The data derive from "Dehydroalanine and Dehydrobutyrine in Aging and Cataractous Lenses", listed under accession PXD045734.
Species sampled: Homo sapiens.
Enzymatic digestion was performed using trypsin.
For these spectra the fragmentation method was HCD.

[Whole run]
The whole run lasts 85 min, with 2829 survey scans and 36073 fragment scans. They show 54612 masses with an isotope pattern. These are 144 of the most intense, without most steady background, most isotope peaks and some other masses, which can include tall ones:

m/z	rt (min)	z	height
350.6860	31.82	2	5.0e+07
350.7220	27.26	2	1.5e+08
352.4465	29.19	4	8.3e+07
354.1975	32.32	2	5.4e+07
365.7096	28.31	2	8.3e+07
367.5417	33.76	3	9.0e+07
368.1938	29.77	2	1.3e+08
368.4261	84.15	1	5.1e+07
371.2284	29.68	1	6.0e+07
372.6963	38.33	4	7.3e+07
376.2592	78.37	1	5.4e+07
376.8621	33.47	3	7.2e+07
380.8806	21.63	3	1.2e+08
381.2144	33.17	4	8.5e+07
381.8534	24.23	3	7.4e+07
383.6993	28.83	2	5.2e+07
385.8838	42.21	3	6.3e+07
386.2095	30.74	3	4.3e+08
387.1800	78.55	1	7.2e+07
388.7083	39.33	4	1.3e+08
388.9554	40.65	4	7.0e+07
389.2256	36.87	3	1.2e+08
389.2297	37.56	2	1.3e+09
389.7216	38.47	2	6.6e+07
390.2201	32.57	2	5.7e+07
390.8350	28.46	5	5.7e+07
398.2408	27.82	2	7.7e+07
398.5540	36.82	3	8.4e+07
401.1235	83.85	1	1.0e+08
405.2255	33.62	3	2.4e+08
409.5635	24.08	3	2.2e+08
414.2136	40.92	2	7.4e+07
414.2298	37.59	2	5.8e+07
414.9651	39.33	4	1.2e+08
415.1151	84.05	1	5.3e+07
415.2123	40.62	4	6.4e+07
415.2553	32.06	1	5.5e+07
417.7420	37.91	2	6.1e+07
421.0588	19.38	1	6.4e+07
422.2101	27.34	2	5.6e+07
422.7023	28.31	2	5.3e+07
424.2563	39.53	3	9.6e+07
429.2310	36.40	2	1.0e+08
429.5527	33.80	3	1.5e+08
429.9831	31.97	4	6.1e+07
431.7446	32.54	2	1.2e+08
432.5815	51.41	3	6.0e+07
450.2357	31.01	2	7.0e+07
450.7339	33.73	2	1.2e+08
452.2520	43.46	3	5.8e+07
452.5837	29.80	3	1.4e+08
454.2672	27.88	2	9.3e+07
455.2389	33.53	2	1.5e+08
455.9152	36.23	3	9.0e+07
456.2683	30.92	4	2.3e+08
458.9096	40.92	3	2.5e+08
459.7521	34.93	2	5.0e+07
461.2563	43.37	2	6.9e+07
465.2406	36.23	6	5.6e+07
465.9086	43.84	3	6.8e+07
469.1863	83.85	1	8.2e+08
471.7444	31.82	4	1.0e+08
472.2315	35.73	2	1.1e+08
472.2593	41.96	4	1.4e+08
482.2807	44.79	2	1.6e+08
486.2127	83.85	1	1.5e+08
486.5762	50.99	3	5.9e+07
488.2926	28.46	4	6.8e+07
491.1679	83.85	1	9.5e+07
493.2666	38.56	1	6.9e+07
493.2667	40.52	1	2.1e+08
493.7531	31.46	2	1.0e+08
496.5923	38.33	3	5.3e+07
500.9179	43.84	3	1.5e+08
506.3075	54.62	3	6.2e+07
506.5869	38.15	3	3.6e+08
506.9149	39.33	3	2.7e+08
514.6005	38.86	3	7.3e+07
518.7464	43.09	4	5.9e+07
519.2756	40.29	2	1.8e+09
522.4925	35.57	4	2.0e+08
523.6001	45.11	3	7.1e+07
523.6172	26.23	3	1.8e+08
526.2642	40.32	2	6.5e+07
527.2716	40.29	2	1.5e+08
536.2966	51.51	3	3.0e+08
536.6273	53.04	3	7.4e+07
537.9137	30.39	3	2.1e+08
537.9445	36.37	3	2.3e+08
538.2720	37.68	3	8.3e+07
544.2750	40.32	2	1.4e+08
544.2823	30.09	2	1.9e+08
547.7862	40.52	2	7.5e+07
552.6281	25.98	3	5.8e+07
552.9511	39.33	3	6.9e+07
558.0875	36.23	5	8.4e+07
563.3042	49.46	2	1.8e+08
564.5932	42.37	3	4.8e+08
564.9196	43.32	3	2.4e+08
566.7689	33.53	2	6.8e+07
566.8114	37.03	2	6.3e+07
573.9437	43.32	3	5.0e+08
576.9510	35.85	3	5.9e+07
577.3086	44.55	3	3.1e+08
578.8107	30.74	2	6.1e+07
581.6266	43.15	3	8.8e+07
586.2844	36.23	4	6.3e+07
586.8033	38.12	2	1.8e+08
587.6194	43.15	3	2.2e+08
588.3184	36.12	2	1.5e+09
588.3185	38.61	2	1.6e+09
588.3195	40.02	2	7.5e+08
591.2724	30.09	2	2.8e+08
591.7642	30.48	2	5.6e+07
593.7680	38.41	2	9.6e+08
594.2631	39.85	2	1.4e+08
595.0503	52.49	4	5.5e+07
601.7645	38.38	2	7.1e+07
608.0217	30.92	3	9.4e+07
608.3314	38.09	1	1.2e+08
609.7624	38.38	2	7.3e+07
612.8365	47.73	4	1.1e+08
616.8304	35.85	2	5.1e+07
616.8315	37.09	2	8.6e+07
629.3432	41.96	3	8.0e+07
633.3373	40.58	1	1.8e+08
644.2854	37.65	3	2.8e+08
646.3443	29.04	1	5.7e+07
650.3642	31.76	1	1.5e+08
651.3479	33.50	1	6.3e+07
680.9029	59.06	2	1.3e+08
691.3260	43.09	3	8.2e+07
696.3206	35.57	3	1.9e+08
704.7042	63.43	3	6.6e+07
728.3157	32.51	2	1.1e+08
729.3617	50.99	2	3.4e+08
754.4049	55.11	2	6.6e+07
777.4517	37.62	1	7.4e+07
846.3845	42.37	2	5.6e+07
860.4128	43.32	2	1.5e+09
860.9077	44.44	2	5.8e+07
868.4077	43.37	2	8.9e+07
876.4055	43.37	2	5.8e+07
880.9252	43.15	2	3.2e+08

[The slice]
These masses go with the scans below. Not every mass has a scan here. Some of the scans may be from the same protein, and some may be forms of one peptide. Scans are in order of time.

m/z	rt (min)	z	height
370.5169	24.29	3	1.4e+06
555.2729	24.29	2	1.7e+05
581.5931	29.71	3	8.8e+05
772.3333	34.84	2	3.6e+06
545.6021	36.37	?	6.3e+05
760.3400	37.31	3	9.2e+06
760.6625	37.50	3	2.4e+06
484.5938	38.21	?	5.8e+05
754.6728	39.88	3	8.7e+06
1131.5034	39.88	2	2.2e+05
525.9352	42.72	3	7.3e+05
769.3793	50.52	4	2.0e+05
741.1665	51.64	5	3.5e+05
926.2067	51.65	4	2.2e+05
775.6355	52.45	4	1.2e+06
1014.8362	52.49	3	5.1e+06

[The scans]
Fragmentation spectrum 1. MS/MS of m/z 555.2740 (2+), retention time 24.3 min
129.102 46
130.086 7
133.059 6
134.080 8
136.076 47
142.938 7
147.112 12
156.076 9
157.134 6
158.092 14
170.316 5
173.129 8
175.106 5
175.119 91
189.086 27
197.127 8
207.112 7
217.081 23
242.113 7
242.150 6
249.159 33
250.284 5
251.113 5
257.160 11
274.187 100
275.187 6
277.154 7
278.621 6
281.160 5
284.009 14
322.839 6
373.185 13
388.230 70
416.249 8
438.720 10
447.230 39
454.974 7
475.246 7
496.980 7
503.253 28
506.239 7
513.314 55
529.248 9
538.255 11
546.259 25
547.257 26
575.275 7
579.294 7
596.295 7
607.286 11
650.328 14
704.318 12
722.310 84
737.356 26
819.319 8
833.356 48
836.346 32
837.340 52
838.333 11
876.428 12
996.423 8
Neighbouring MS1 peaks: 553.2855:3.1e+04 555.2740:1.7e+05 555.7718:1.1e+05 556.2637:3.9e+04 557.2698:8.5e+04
Candidate sequences: {"SERSFDNVR": "near certain"}
Protein: Beta-crystallin A3 (CRYBA1, P05813)
Assigned peaks: y1-NH3 158.092; y1 175.119; a2 189.086; b2 217.081; y2-NH3 257.160; y2 274.187; b3 373.185; y3 388.230; y7-NH3++ 438.720; y7++ 447.230; y4 503.253; internal RSFD 506.239; p-H2O++ 546.259; b5 607.286; y5 650.328; b6 722.310; y6 737.356; b7-NH3 819.319; b7 836.346; y7-NH3 876.428

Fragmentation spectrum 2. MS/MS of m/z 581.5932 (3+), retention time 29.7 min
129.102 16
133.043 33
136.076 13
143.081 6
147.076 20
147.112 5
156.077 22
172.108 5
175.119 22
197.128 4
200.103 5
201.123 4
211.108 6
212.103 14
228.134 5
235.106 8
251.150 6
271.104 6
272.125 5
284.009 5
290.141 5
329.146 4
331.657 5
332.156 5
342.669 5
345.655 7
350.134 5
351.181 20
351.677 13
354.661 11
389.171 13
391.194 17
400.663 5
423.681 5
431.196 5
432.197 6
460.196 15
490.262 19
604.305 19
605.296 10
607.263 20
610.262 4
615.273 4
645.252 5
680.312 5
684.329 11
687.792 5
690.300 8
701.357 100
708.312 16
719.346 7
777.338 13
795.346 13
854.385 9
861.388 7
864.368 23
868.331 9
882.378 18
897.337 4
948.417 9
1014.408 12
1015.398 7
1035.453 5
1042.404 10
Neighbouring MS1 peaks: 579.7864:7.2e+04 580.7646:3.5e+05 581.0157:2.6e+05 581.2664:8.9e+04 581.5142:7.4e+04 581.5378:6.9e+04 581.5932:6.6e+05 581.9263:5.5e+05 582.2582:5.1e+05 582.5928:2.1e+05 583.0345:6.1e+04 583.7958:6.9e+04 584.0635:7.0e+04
Candidate sequences: {"(carb)-RMEFTSSC(cam)PNVSER": "very likely"}
Protein: Beta-crystallin A3 (CRYBA1, P05813)
Assigned peaks: immonium C(cam) 133.043; y1 175.119; internal PN 212.103; y6-NH3++ 342.669; b5-H2O++ 345.655; y6++ 351.181; b5++ 354.661; b6-H2O++ 389.171; y3 391.194; y7++ 431.196; a3 432.197; b3 460.196; y4 490.262; y5 604.305; b4 607.263; y6-NH3 684.329; b5-H2O 690.300; y6 701.357; b5 708.312; b6-H2O 777.338; b6 795.346; a7 854.385; y7 861.388; b7-H2O 864.368; b7 882.378; y8 948.417; a8 1014.408; y9 1035.453; b8 1042.404

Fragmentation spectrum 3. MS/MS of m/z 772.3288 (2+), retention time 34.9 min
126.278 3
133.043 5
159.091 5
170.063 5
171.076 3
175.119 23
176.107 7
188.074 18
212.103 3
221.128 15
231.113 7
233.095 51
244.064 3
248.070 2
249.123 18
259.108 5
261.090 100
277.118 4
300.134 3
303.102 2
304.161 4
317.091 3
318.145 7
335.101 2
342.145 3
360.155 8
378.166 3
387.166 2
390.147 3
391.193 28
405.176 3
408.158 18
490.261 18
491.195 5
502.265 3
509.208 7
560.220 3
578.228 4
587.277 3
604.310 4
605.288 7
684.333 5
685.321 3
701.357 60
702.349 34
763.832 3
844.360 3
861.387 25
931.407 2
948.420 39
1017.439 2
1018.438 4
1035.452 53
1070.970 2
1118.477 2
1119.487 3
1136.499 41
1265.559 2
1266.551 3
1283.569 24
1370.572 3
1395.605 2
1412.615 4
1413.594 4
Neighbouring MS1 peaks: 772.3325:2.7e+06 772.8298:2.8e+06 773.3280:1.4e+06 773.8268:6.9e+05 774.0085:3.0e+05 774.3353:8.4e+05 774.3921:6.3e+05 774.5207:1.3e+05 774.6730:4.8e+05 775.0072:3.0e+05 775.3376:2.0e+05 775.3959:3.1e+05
Compared with scan 2, this peptide measures about 199.11 Da lighter. The peaks in common include scan 2's y1, y3, y4, y5, y6, y7, y8 and y9. Shifted by that mass: scan 2's b4 to 408.158 (b3 here), b5 to 509.208 (b4 here).
Candidate sequences: {"MEFTSSC(cam)PNVSER": "near certain"}
Protein: Beta-crystallin A3 (CRYBA1, P05813)
Assigned peaks: immonium C(cam) 133.043; y1 175.119; internal PN 212.103; internal FT-CO 221.128; internal FT-H2O 231.113; a2 233.095; internal SC(cam) 248.070; internal FT 249.123; internal EF-H2O 259.108; b2 261.090; internal EF 277.118; y2 304.161; internal SSC(cam)-H2O 317.091; internal SSC(cam) 335.101; internal EFT-H2O 360.155; internal EFT 378.166; b3-H2O 390.147; y3 391.193; b3 408.158; y4 490.261; b4-H2O 491.195; b4 509.208; b5-H2O 578.228; y5-NH3 587.277; y5 604.310; y6-NH3 684.333; y6 701.357; y7-NH3 844.360; y7 861.387; y8 948.420; y9-H2O 1017.439; y9 1035.452; y10 1136.499; y11-H2O 1265.559; y11-NH3 1266.551; y11 1283.569; y12 1412.615

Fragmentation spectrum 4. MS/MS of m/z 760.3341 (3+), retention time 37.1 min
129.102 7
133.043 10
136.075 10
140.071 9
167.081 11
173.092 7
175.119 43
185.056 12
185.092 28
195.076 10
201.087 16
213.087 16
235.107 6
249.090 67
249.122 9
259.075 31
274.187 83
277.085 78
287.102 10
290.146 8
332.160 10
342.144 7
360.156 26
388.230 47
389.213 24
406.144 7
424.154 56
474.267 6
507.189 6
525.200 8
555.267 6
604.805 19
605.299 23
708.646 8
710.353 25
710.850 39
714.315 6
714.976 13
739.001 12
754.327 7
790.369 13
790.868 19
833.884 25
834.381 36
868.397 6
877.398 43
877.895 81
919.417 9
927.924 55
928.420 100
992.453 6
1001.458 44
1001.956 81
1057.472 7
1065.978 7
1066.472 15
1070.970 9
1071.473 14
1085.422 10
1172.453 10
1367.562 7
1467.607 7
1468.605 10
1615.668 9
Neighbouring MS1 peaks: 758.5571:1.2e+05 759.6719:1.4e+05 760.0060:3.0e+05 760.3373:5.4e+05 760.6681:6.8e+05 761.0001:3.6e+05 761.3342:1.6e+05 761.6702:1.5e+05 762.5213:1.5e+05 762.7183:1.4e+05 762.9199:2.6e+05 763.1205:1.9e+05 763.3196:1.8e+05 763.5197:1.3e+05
Candidate sequences: {"M(ox)EFTSSC(cam)PN(deam)VSERSFDNVR": "toss-up", "M(ox)EFTSSC(cam)PNVSERSFDNVR with an M+1 precursor": "long shot", "M(ox)EFTSSC(cam)PNVSERSFDN(deam)VR": "long shot"}
Protein: Beta-crystallin A3 (CRYBA1, P05813)
Assigned peaks (first sequence): immonium C(cam) 133.043; y1 175.119; b2-CH4SO 213.087; internal SF 235.107; a2 249.090; internal FT 249.122; b2-H2O 259.075; y2 274.187; b2 277.085; b3-CH4SO 360.156; y3 388.230; b3-H2O 406.144; b3 424.154; b4-H2O 507.189; b4 525.200; y9++ 555.267; y10++ 604.805; y12++ 710.850; p-CH4SO+++ 739.001; p-H2O+++ 754.327; y13++ 790.868; y14++ 834.381; y15++ 877.895; y16-H2O++ 919.417; y16++ 928.420; y17++ 1001.956; y18-H2O++ 1057.472; y18++ 1066.472

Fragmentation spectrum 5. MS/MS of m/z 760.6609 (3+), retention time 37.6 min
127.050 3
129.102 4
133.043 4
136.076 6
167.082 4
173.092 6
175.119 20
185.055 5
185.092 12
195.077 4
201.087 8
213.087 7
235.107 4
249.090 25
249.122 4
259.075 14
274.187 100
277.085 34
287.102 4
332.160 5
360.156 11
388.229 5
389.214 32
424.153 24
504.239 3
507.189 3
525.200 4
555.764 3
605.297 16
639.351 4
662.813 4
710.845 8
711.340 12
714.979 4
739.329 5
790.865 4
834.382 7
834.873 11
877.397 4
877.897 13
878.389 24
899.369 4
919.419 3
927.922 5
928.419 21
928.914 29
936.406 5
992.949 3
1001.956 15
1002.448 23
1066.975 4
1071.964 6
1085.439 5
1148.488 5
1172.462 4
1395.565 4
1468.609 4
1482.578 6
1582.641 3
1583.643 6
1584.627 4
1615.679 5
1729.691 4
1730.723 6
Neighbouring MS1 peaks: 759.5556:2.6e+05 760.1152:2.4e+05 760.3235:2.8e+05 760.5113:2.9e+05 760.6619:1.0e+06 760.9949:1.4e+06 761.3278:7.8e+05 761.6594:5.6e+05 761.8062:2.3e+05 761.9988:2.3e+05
Candidate sequences: {"M(ox)EFTSSC(cam)PN(deam)VSERSFDN(deam)VR": "very likely", "M(ox)EFTSSC(cam)PNVSERSFDN(deam)VR with an M+1 precursor": "long shot"}
Deamidation and a 13C precursor both add about 1 Da.
Protein: Beta-crystallin A3 (CRYBA1, P05813)
Assigned peaks (first sequence): immonium C(cam) 133.043; y1 175.119; b2-CH4SO 213.087; internal SF 235.107; a2 249.090; internal FT 249.122; b2-H2O 259.075; y2 274.187; b2 277.085; b3-CH4SO 360.156; y3 389.214; b3 424.153; y4 504.239; b4-H2O 507.189; b4 525.200; y9++ 555.764; y10++ 605.297; y11++ 662.813; y12++ 711.340; p-CH4SO+++ 739.329; y14++ 834.873; y15++ 878.389; y16++ 928.914; y17++ 1002.448; y18++ 1066.975

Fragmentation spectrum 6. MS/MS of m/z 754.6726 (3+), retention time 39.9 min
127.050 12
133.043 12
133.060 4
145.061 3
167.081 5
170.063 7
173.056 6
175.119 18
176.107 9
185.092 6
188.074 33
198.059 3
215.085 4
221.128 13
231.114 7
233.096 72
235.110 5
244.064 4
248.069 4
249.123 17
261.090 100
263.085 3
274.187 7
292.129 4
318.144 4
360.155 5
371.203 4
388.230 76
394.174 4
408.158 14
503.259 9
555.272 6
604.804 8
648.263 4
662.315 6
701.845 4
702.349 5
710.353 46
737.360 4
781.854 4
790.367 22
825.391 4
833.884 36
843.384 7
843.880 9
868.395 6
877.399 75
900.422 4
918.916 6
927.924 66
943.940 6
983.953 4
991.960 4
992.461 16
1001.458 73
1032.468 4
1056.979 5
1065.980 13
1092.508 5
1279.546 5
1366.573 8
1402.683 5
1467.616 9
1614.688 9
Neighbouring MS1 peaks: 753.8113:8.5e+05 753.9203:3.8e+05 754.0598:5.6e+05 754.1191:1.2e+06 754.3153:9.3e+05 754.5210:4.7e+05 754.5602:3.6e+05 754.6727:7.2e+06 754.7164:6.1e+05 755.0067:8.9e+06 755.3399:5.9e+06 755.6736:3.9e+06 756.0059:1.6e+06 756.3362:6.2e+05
Compared with scan 3, this peptide measures about 718.35 Da heavier. Shared peaks include scan 3's b2, b3 and y1.
Candidate sequences: {"MEFTSSC(cam)PNVSERSFDNVR": "near certain"}
Protein: Beta-crystallin A3 (CRYBA1, P05813)
Assigned peaks: immonium C(cam) 133.043; y1 175.119; internal FT-CO 221.128; internal FT-H2O 231.114; a2 233.096; internal SF 235.110; internal SC(cam) 248.069; internal FT 249.123; b2 261.090; y2 274.187; y3-NH3 371.203; y3 388.230; b3 408.158; y4 503.259; y9++ 555.272; y10++ 604.804; y12-NH3++ 701.845; y12-NH3++ isotope 702.349; y12++ 710.353; y6 737.360; y13-NH3++ 781.854; y13++ 790.367; y14++ 833.884; y15-H2O++ 868.395; y15++ 877.399; y16-H2O++ 918.916; y16++ 927.924; y17-H2O++ 992.461; y17++ 1001.458; y18-H2O++ 1056.979; y18++ 1065.980; y9-NH3 1092.508; y12-NH3 1402.683

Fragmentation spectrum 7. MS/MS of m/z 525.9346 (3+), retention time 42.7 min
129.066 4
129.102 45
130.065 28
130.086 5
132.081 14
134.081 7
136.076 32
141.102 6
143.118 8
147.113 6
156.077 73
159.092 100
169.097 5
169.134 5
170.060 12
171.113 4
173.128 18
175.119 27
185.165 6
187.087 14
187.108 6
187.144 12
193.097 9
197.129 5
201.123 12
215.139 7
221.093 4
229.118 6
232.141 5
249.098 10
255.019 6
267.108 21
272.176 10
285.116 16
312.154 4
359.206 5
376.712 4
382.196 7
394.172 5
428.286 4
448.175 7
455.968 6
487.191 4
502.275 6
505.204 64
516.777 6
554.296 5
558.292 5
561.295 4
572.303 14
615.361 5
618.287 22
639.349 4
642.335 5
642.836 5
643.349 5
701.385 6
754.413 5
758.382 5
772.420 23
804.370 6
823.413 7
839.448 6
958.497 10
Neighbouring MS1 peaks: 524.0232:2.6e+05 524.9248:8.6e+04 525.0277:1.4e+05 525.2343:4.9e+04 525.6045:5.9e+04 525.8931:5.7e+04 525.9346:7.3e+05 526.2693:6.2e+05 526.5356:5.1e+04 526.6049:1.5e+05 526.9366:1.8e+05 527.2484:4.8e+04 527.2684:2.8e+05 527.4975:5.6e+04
Candidate sequences: {"SLKVESGAWIGYEH": "near certain"}
Protein: Beta-crystallin A3 (CRYBA1, P05813)
Assigned peaks: internal GA 129.066; immonium Y 136.076; internal IG-CO 143.118; y1 156.077; immonium W 159.092; internal IG 171.113; a2 173.128; internal GY-CO 193.097; b2 201.123; internal GY 221.093; internal VE 229.118; y2-H2O 267.108; y2 285.116; b4 428.286; y4-H2O 487.191; y4 505.204; y5 618.287; b7 701.385; b8-H2O 754.413; b8 772.420; y6 804.370; b9 958.497

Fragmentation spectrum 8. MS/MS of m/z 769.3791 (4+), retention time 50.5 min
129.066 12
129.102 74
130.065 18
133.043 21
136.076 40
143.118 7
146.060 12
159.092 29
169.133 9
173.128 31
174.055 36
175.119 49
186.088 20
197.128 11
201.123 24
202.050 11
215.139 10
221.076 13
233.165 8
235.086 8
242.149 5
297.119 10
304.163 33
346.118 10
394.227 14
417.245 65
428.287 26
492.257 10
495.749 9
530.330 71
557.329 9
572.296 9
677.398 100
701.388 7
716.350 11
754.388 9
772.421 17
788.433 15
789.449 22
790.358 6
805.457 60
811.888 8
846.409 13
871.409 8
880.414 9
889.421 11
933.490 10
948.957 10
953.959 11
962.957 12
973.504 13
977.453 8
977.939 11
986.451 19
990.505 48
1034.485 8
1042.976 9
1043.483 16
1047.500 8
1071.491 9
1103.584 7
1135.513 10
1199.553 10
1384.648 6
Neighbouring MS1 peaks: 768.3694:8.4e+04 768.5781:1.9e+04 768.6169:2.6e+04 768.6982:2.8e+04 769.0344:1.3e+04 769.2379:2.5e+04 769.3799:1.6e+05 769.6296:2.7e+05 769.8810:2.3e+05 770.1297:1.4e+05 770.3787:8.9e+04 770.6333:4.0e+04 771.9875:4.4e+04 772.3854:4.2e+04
Relative to scan 7, the neutral mass is about 1498.71 Da heavier. Shared peaks include that scan's b2, b4, b7 and b8.
Candidate sequences: {"SLKVESGAW(diox)IGYEHTSFC(cam)GQQFILER": "very likely"}
Protein: Beta-crystallin A3 (CRYBA1, P05813)
Assigned peaks: internal GA 129.066; immonium C(cam) 133.043; immonium Y 136.076; immonium W 159.092; a2 173.128; y1 175.119; internal GQ 186.088; b2 201.123; y2 304.163; internal C(cam)GQ 346.118; y6-H2O++ 394.227; y3 417.245; b4 428.287; b9++ 495.749; y4 530.330; b5 557.329; y5 677.398; b7 701.388; b8 772.421; y6-NH3 788.433; y6 805.457; y13++ 811.888; b16-H2O++ 880.414; b16++ 889.421; b17-H2O++ 953.959; b17++ 962.957; y8-NH3 973.504; y16-H2O++ 977.453; y16-NH3++ 977.939; y16++ 986.451; y17-NH3++ 1034.485; b18++ 1042.976; b18++ isotope 1043.483; b19++ 1071.491; b10 1103.584; b20++ 1135.513; b21++ 1199.553

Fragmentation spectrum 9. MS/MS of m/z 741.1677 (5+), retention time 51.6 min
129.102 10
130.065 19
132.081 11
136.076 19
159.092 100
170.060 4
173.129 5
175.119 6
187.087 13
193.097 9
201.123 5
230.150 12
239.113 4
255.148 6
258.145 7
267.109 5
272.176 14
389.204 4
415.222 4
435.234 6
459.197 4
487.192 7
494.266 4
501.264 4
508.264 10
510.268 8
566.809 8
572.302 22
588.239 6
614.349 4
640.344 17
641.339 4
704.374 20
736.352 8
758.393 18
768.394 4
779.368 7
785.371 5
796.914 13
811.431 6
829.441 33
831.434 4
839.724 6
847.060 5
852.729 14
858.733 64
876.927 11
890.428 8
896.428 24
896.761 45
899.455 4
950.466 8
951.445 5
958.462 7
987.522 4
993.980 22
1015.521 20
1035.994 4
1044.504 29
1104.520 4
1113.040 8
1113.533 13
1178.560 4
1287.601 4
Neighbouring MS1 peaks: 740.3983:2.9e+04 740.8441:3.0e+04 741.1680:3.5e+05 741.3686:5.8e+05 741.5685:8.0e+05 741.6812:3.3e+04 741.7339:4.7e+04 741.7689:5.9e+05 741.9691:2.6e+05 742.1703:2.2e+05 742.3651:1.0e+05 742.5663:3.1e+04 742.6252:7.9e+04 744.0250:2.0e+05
Candidate sequences: {"(cam)-SLKVESGAWIGYEHTSFC(cam)GQQFILERGEYPR": "toss-up", "SLK(cam)VESGAWIGYEHTSFC(cam)GQQFILERGEYPR": "long shot"}
Localization is not certain.
Protein: Beta-crystallin A3 (CRYBA1, P05813), if the peptide is right
Assigned peaks (first sequence): immonium Y 136.076; immonium W 159.092; y1 175.119; a2 230.150; internal HT 239.113; y2-NH3 255.148; b2 258.145; internal EH 267.109; y6++ 389.204; b8++ 415.222; y3 435.234; internal GYEH 487.192; y8-H2O++ 501.264; b9++ 508.264; y8++ 510.268; y9++ 566.809; b5 614.349; y10++ 640.344; y11++ 704.374; y19+++ 785.371; y13++ 796.914; b8-H2O 811.431; b8 829.441; y20+++ 839.724; y21+++ 858.733; y14++ 876.927; y22+++ 896.428; y22+++ isotope 896.761; y15++ 950.466; y23+++ 958.462; a9 987.522; y16++ 993.980; b9 1015.521; y17-NH3++ 1035.994; y17++ 1044.504; y18-NH3++ 1104.520; y18++ 1113.040; y18++ isotope 1113.533; y21++ 1287.601

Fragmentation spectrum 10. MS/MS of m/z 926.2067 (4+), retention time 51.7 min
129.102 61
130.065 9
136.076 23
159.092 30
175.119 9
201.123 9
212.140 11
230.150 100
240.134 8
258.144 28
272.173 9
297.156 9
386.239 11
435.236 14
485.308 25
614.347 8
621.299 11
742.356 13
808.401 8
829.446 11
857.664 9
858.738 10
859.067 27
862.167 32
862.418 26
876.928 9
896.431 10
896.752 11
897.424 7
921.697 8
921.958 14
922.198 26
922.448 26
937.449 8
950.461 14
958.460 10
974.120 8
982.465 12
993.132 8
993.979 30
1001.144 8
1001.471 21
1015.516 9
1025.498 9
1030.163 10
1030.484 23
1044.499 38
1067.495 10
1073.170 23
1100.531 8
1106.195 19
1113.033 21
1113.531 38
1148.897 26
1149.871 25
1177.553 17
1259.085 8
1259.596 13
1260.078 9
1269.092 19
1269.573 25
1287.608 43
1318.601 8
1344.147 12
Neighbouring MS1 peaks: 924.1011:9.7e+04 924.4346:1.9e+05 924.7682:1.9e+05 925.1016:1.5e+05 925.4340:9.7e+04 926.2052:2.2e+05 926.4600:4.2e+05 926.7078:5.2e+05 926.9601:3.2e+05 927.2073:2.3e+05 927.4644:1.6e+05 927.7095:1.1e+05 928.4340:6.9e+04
Candidate sequences: {"(cam)-SLKVESGAWIGYEHTSFC(cam)GQQFILERGEYPR": "toss-up", "SLK(cam)VESGAWIGYEHTSFC(cam)GQQFILERGEYPR": "long shot"}
Localization is not certain.
Protein: Beta-crystallin A3 (CRYBA1, P05813), if the peptide is right
Assigned peaks (first sequence): immonium Y 136.076; immonium W 159.092; y1 175.119; a2 230.150; b2-H2O 240.134; b2 258.144; y2 272.173; b3 386.239; y3 435.236; b4 485.308; b5 614.347; y5 621.299; y18+++ 742.356; b8 829.446; y21+++ 858.738; y21+++ isotope 859.067; y14++ 876.928; y22+++ 896.431; p-H2O++++ 921.697; p-NH3++++ 921.958; y15++ 950.461; y23+++ 958.460; y16++ 993.979; y25+++ 1001.144; y25+++ isotope 1001.471; b9 1015.516; y26+++ 1030.163; y17++ 1044.499; y27+++ 1073.170; y28+++ 1106.195; y18++ 1113.033; y18++ isotope 1113.531; y29+++ 1148.897; y19++ 1177.553; y20++ 1259.085; y20++ isotope 1259.596; y21++ 1287.608; y22++ 1344.147

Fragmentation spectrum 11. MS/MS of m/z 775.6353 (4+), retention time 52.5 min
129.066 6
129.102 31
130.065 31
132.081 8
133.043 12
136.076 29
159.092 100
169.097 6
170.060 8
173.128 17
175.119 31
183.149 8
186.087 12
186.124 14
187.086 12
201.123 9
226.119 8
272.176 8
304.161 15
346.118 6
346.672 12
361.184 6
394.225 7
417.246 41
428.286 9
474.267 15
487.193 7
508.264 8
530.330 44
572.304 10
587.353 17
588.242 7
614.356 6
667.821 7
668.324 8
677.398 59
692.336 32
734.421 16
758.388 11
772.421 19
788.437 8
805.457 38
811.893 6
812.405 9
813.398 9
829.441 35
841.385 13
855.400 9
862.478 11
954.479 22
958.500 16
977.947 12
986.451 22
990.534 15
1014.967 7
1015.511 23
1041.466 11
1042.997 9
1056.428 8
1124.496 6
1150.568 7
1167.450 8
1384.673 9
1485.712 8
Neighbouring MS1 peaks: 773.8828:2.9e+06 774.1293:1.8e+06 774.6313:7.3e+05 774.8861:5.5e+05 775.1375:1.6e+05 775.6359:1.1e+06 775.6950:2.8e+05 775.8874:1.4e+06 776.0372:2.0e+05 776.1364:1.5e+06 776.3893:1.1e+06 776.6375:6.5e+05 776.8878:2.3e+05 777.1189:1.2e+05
Relative to scan 8, this peptide measures about 25.02 Da heavier. Recurring here: that scan's y1, y2, y3, y4, y5, y6, y13++ and y16++. Shifted by that mass, divided by the ion's charge: scan 8's b9++ to 508.264.
Candidate sequences: {"SLKVE(cam)SGAWIGYEHTSFC(cam)GQQFILER": "toss-up", "SLK(cam)VESGAWIGYEHTSFC(cam)GQQFILER": "long shot"}
Localization is not certain.
Protein: Beta-crystallin A3 (CRYBA1, P05813), if the peptide is right
Assigned peaks (first sequence): internal GA 129.066; immonium C(cam) 133.043; immonium Y 136.076; immonium W 159.092; a2 173.128; y1 175.119; internal GQ 186.087; b2 201.123; y2 304.161; internal C(cam)GQ 346.118; y6-H2O++ 394.225; y3 417.246; b4 428.286; internal GYEH 487.193; b9++ 508.264; y4 530.330; b5 614.356; y5 677.398; y6-NH3 788.437; y6 805.457; y13++ 811.893; b8 829.441; y16-NH3++ 977.947; y16++ 986.451; y8 990.534; y17++ 1042.997; y9 1150.568; y11 1384.673; y12 1485.712

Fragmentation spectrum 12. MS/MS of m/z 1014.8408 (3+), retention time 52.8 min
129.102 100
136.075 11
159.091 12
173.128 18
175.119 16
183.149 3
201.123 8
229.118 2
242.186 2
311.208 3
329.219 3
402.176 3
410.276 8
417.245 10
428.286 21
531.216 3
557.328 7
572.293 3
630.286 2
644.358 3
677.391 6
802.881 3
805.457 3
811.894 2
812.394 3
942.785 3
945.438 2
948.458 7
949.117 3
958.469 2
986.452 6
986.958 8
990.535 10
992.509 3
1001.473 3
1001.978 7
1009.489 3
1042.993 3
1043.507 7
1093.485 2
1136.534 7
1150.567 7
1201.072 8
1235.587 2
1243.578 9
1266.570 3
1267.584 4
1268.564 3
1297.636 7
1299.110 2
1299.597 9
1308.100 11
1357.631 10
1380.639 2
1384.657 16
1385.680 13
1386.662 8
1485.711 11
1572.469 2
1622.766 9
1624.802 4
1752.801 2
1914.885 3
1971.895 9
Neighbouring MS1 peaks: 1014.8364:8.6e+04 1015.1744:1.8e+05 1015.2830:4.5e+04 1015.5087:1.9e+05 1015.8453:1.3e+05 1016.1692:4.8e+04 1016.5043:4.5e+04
Relative to scan 8, this peptide measures about 31.99 Da lighter. Recurring here: that scan's b4, b5, y1, y3, y5, y6, y13++ and y16++.
Candidate sequences: {"SLKVESGAWIGYEHTSFC(cam)GQQFILER": "near certain"}
Protein: Beta-crystallin A3 (CRYBA1, P05813)
Assigned peaks: immonium Y 136.075; immonium W 159.091; a2 173.128; y1 175.119; b2 201.123; internal VE 229.118; internal LK 242.186; b3-H2O 311.208; b3 329.219; internal SGAW 402.176; b4-H2O 410.276; y3 417.245; b4 428.286; internal YEHT 531.216; b5 557.328; b6 644.358; y5 677.391; y13-H2O++ 802.881; y6 805.457; y13++ 811.894; y13++ isotope 812.394; y16++ 986.452; y16++ isotope 986.958; y8 990.535; y17++ 1042.993; y9 1150.567; y21++ 1243.578; y10 1297.636; y22-H2O++ 1299.110; y22-NH3++ 1299.597; y22++ 1308.100; y23++ 1357.631; y11 1384.657; y12 1485.711; y13 1622.766; y15 1914.885; y16 1971.895

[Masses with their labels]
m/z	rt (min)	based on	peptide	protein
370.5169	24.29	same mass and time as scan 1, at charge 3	SERSFDNVR	CRYBA1
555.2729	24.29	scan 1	SERSFDNVR	CRYBA1
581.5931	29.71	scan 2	(carb)-RMEFTSSC(cam)PNVSER	CRYBA1
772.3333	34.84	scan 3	MEFTSSC(cam)PNVSER	CRYBA1
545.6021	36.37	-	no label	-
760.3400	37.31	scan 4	M(ox)EFTSSC(cam)PN(deam)VSERSFDNVR (modification uncertain)	CRYBA1
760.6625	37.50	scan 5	M(ox)EFTSSC(cam)PN(deam)VSERSFDN(deam)VR	CRYBA1
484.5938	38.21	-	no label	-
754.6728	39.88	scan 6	MEFTSSC(cam)PNVSERSFDNVR	CRYBA1
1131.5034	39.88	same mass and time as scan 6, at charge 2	MEFTSSC(cam)PNVSERSFDNVR	CRYBA1
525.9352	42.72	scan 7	SLKVESGAWIGYEH	CRYBA1
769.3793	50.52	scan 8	SLKVESGAW(diox)IGYEHTSFC(cam)GQQFILER	CRYBA1
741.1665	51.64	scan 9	(cam)-SLKVESGAWIGYEHTSFC(cam)GQQFILERGEYPR (uncertain)	CRYBA1, if the peptide is right
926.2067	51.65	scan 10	(cam)-SLKVESGAWIGYEHTSFC(cam)GQQFILERGEYPR (uncertain)	CRYBA1, if the peptide is right
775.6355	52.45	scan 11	SLKVE(cam)SGAWIGYEHTSFC(cam)GQQFILER (uncertain)	CRYBA1, if the peptide is right
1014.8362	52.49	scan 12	SLKVESGAWIGYEHTSFC(cam)GQQFILER	CRYBA1

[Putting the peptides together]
- Scans 1, 2, 3, 4, 5, 6, 7, 8 and 12: 6 peptides of Beta-crystallin A3 (CRYBA1, P05813). These scans cover residues 45-90 of its 215 residues. Scans 9, 10 and 11 may belong here too.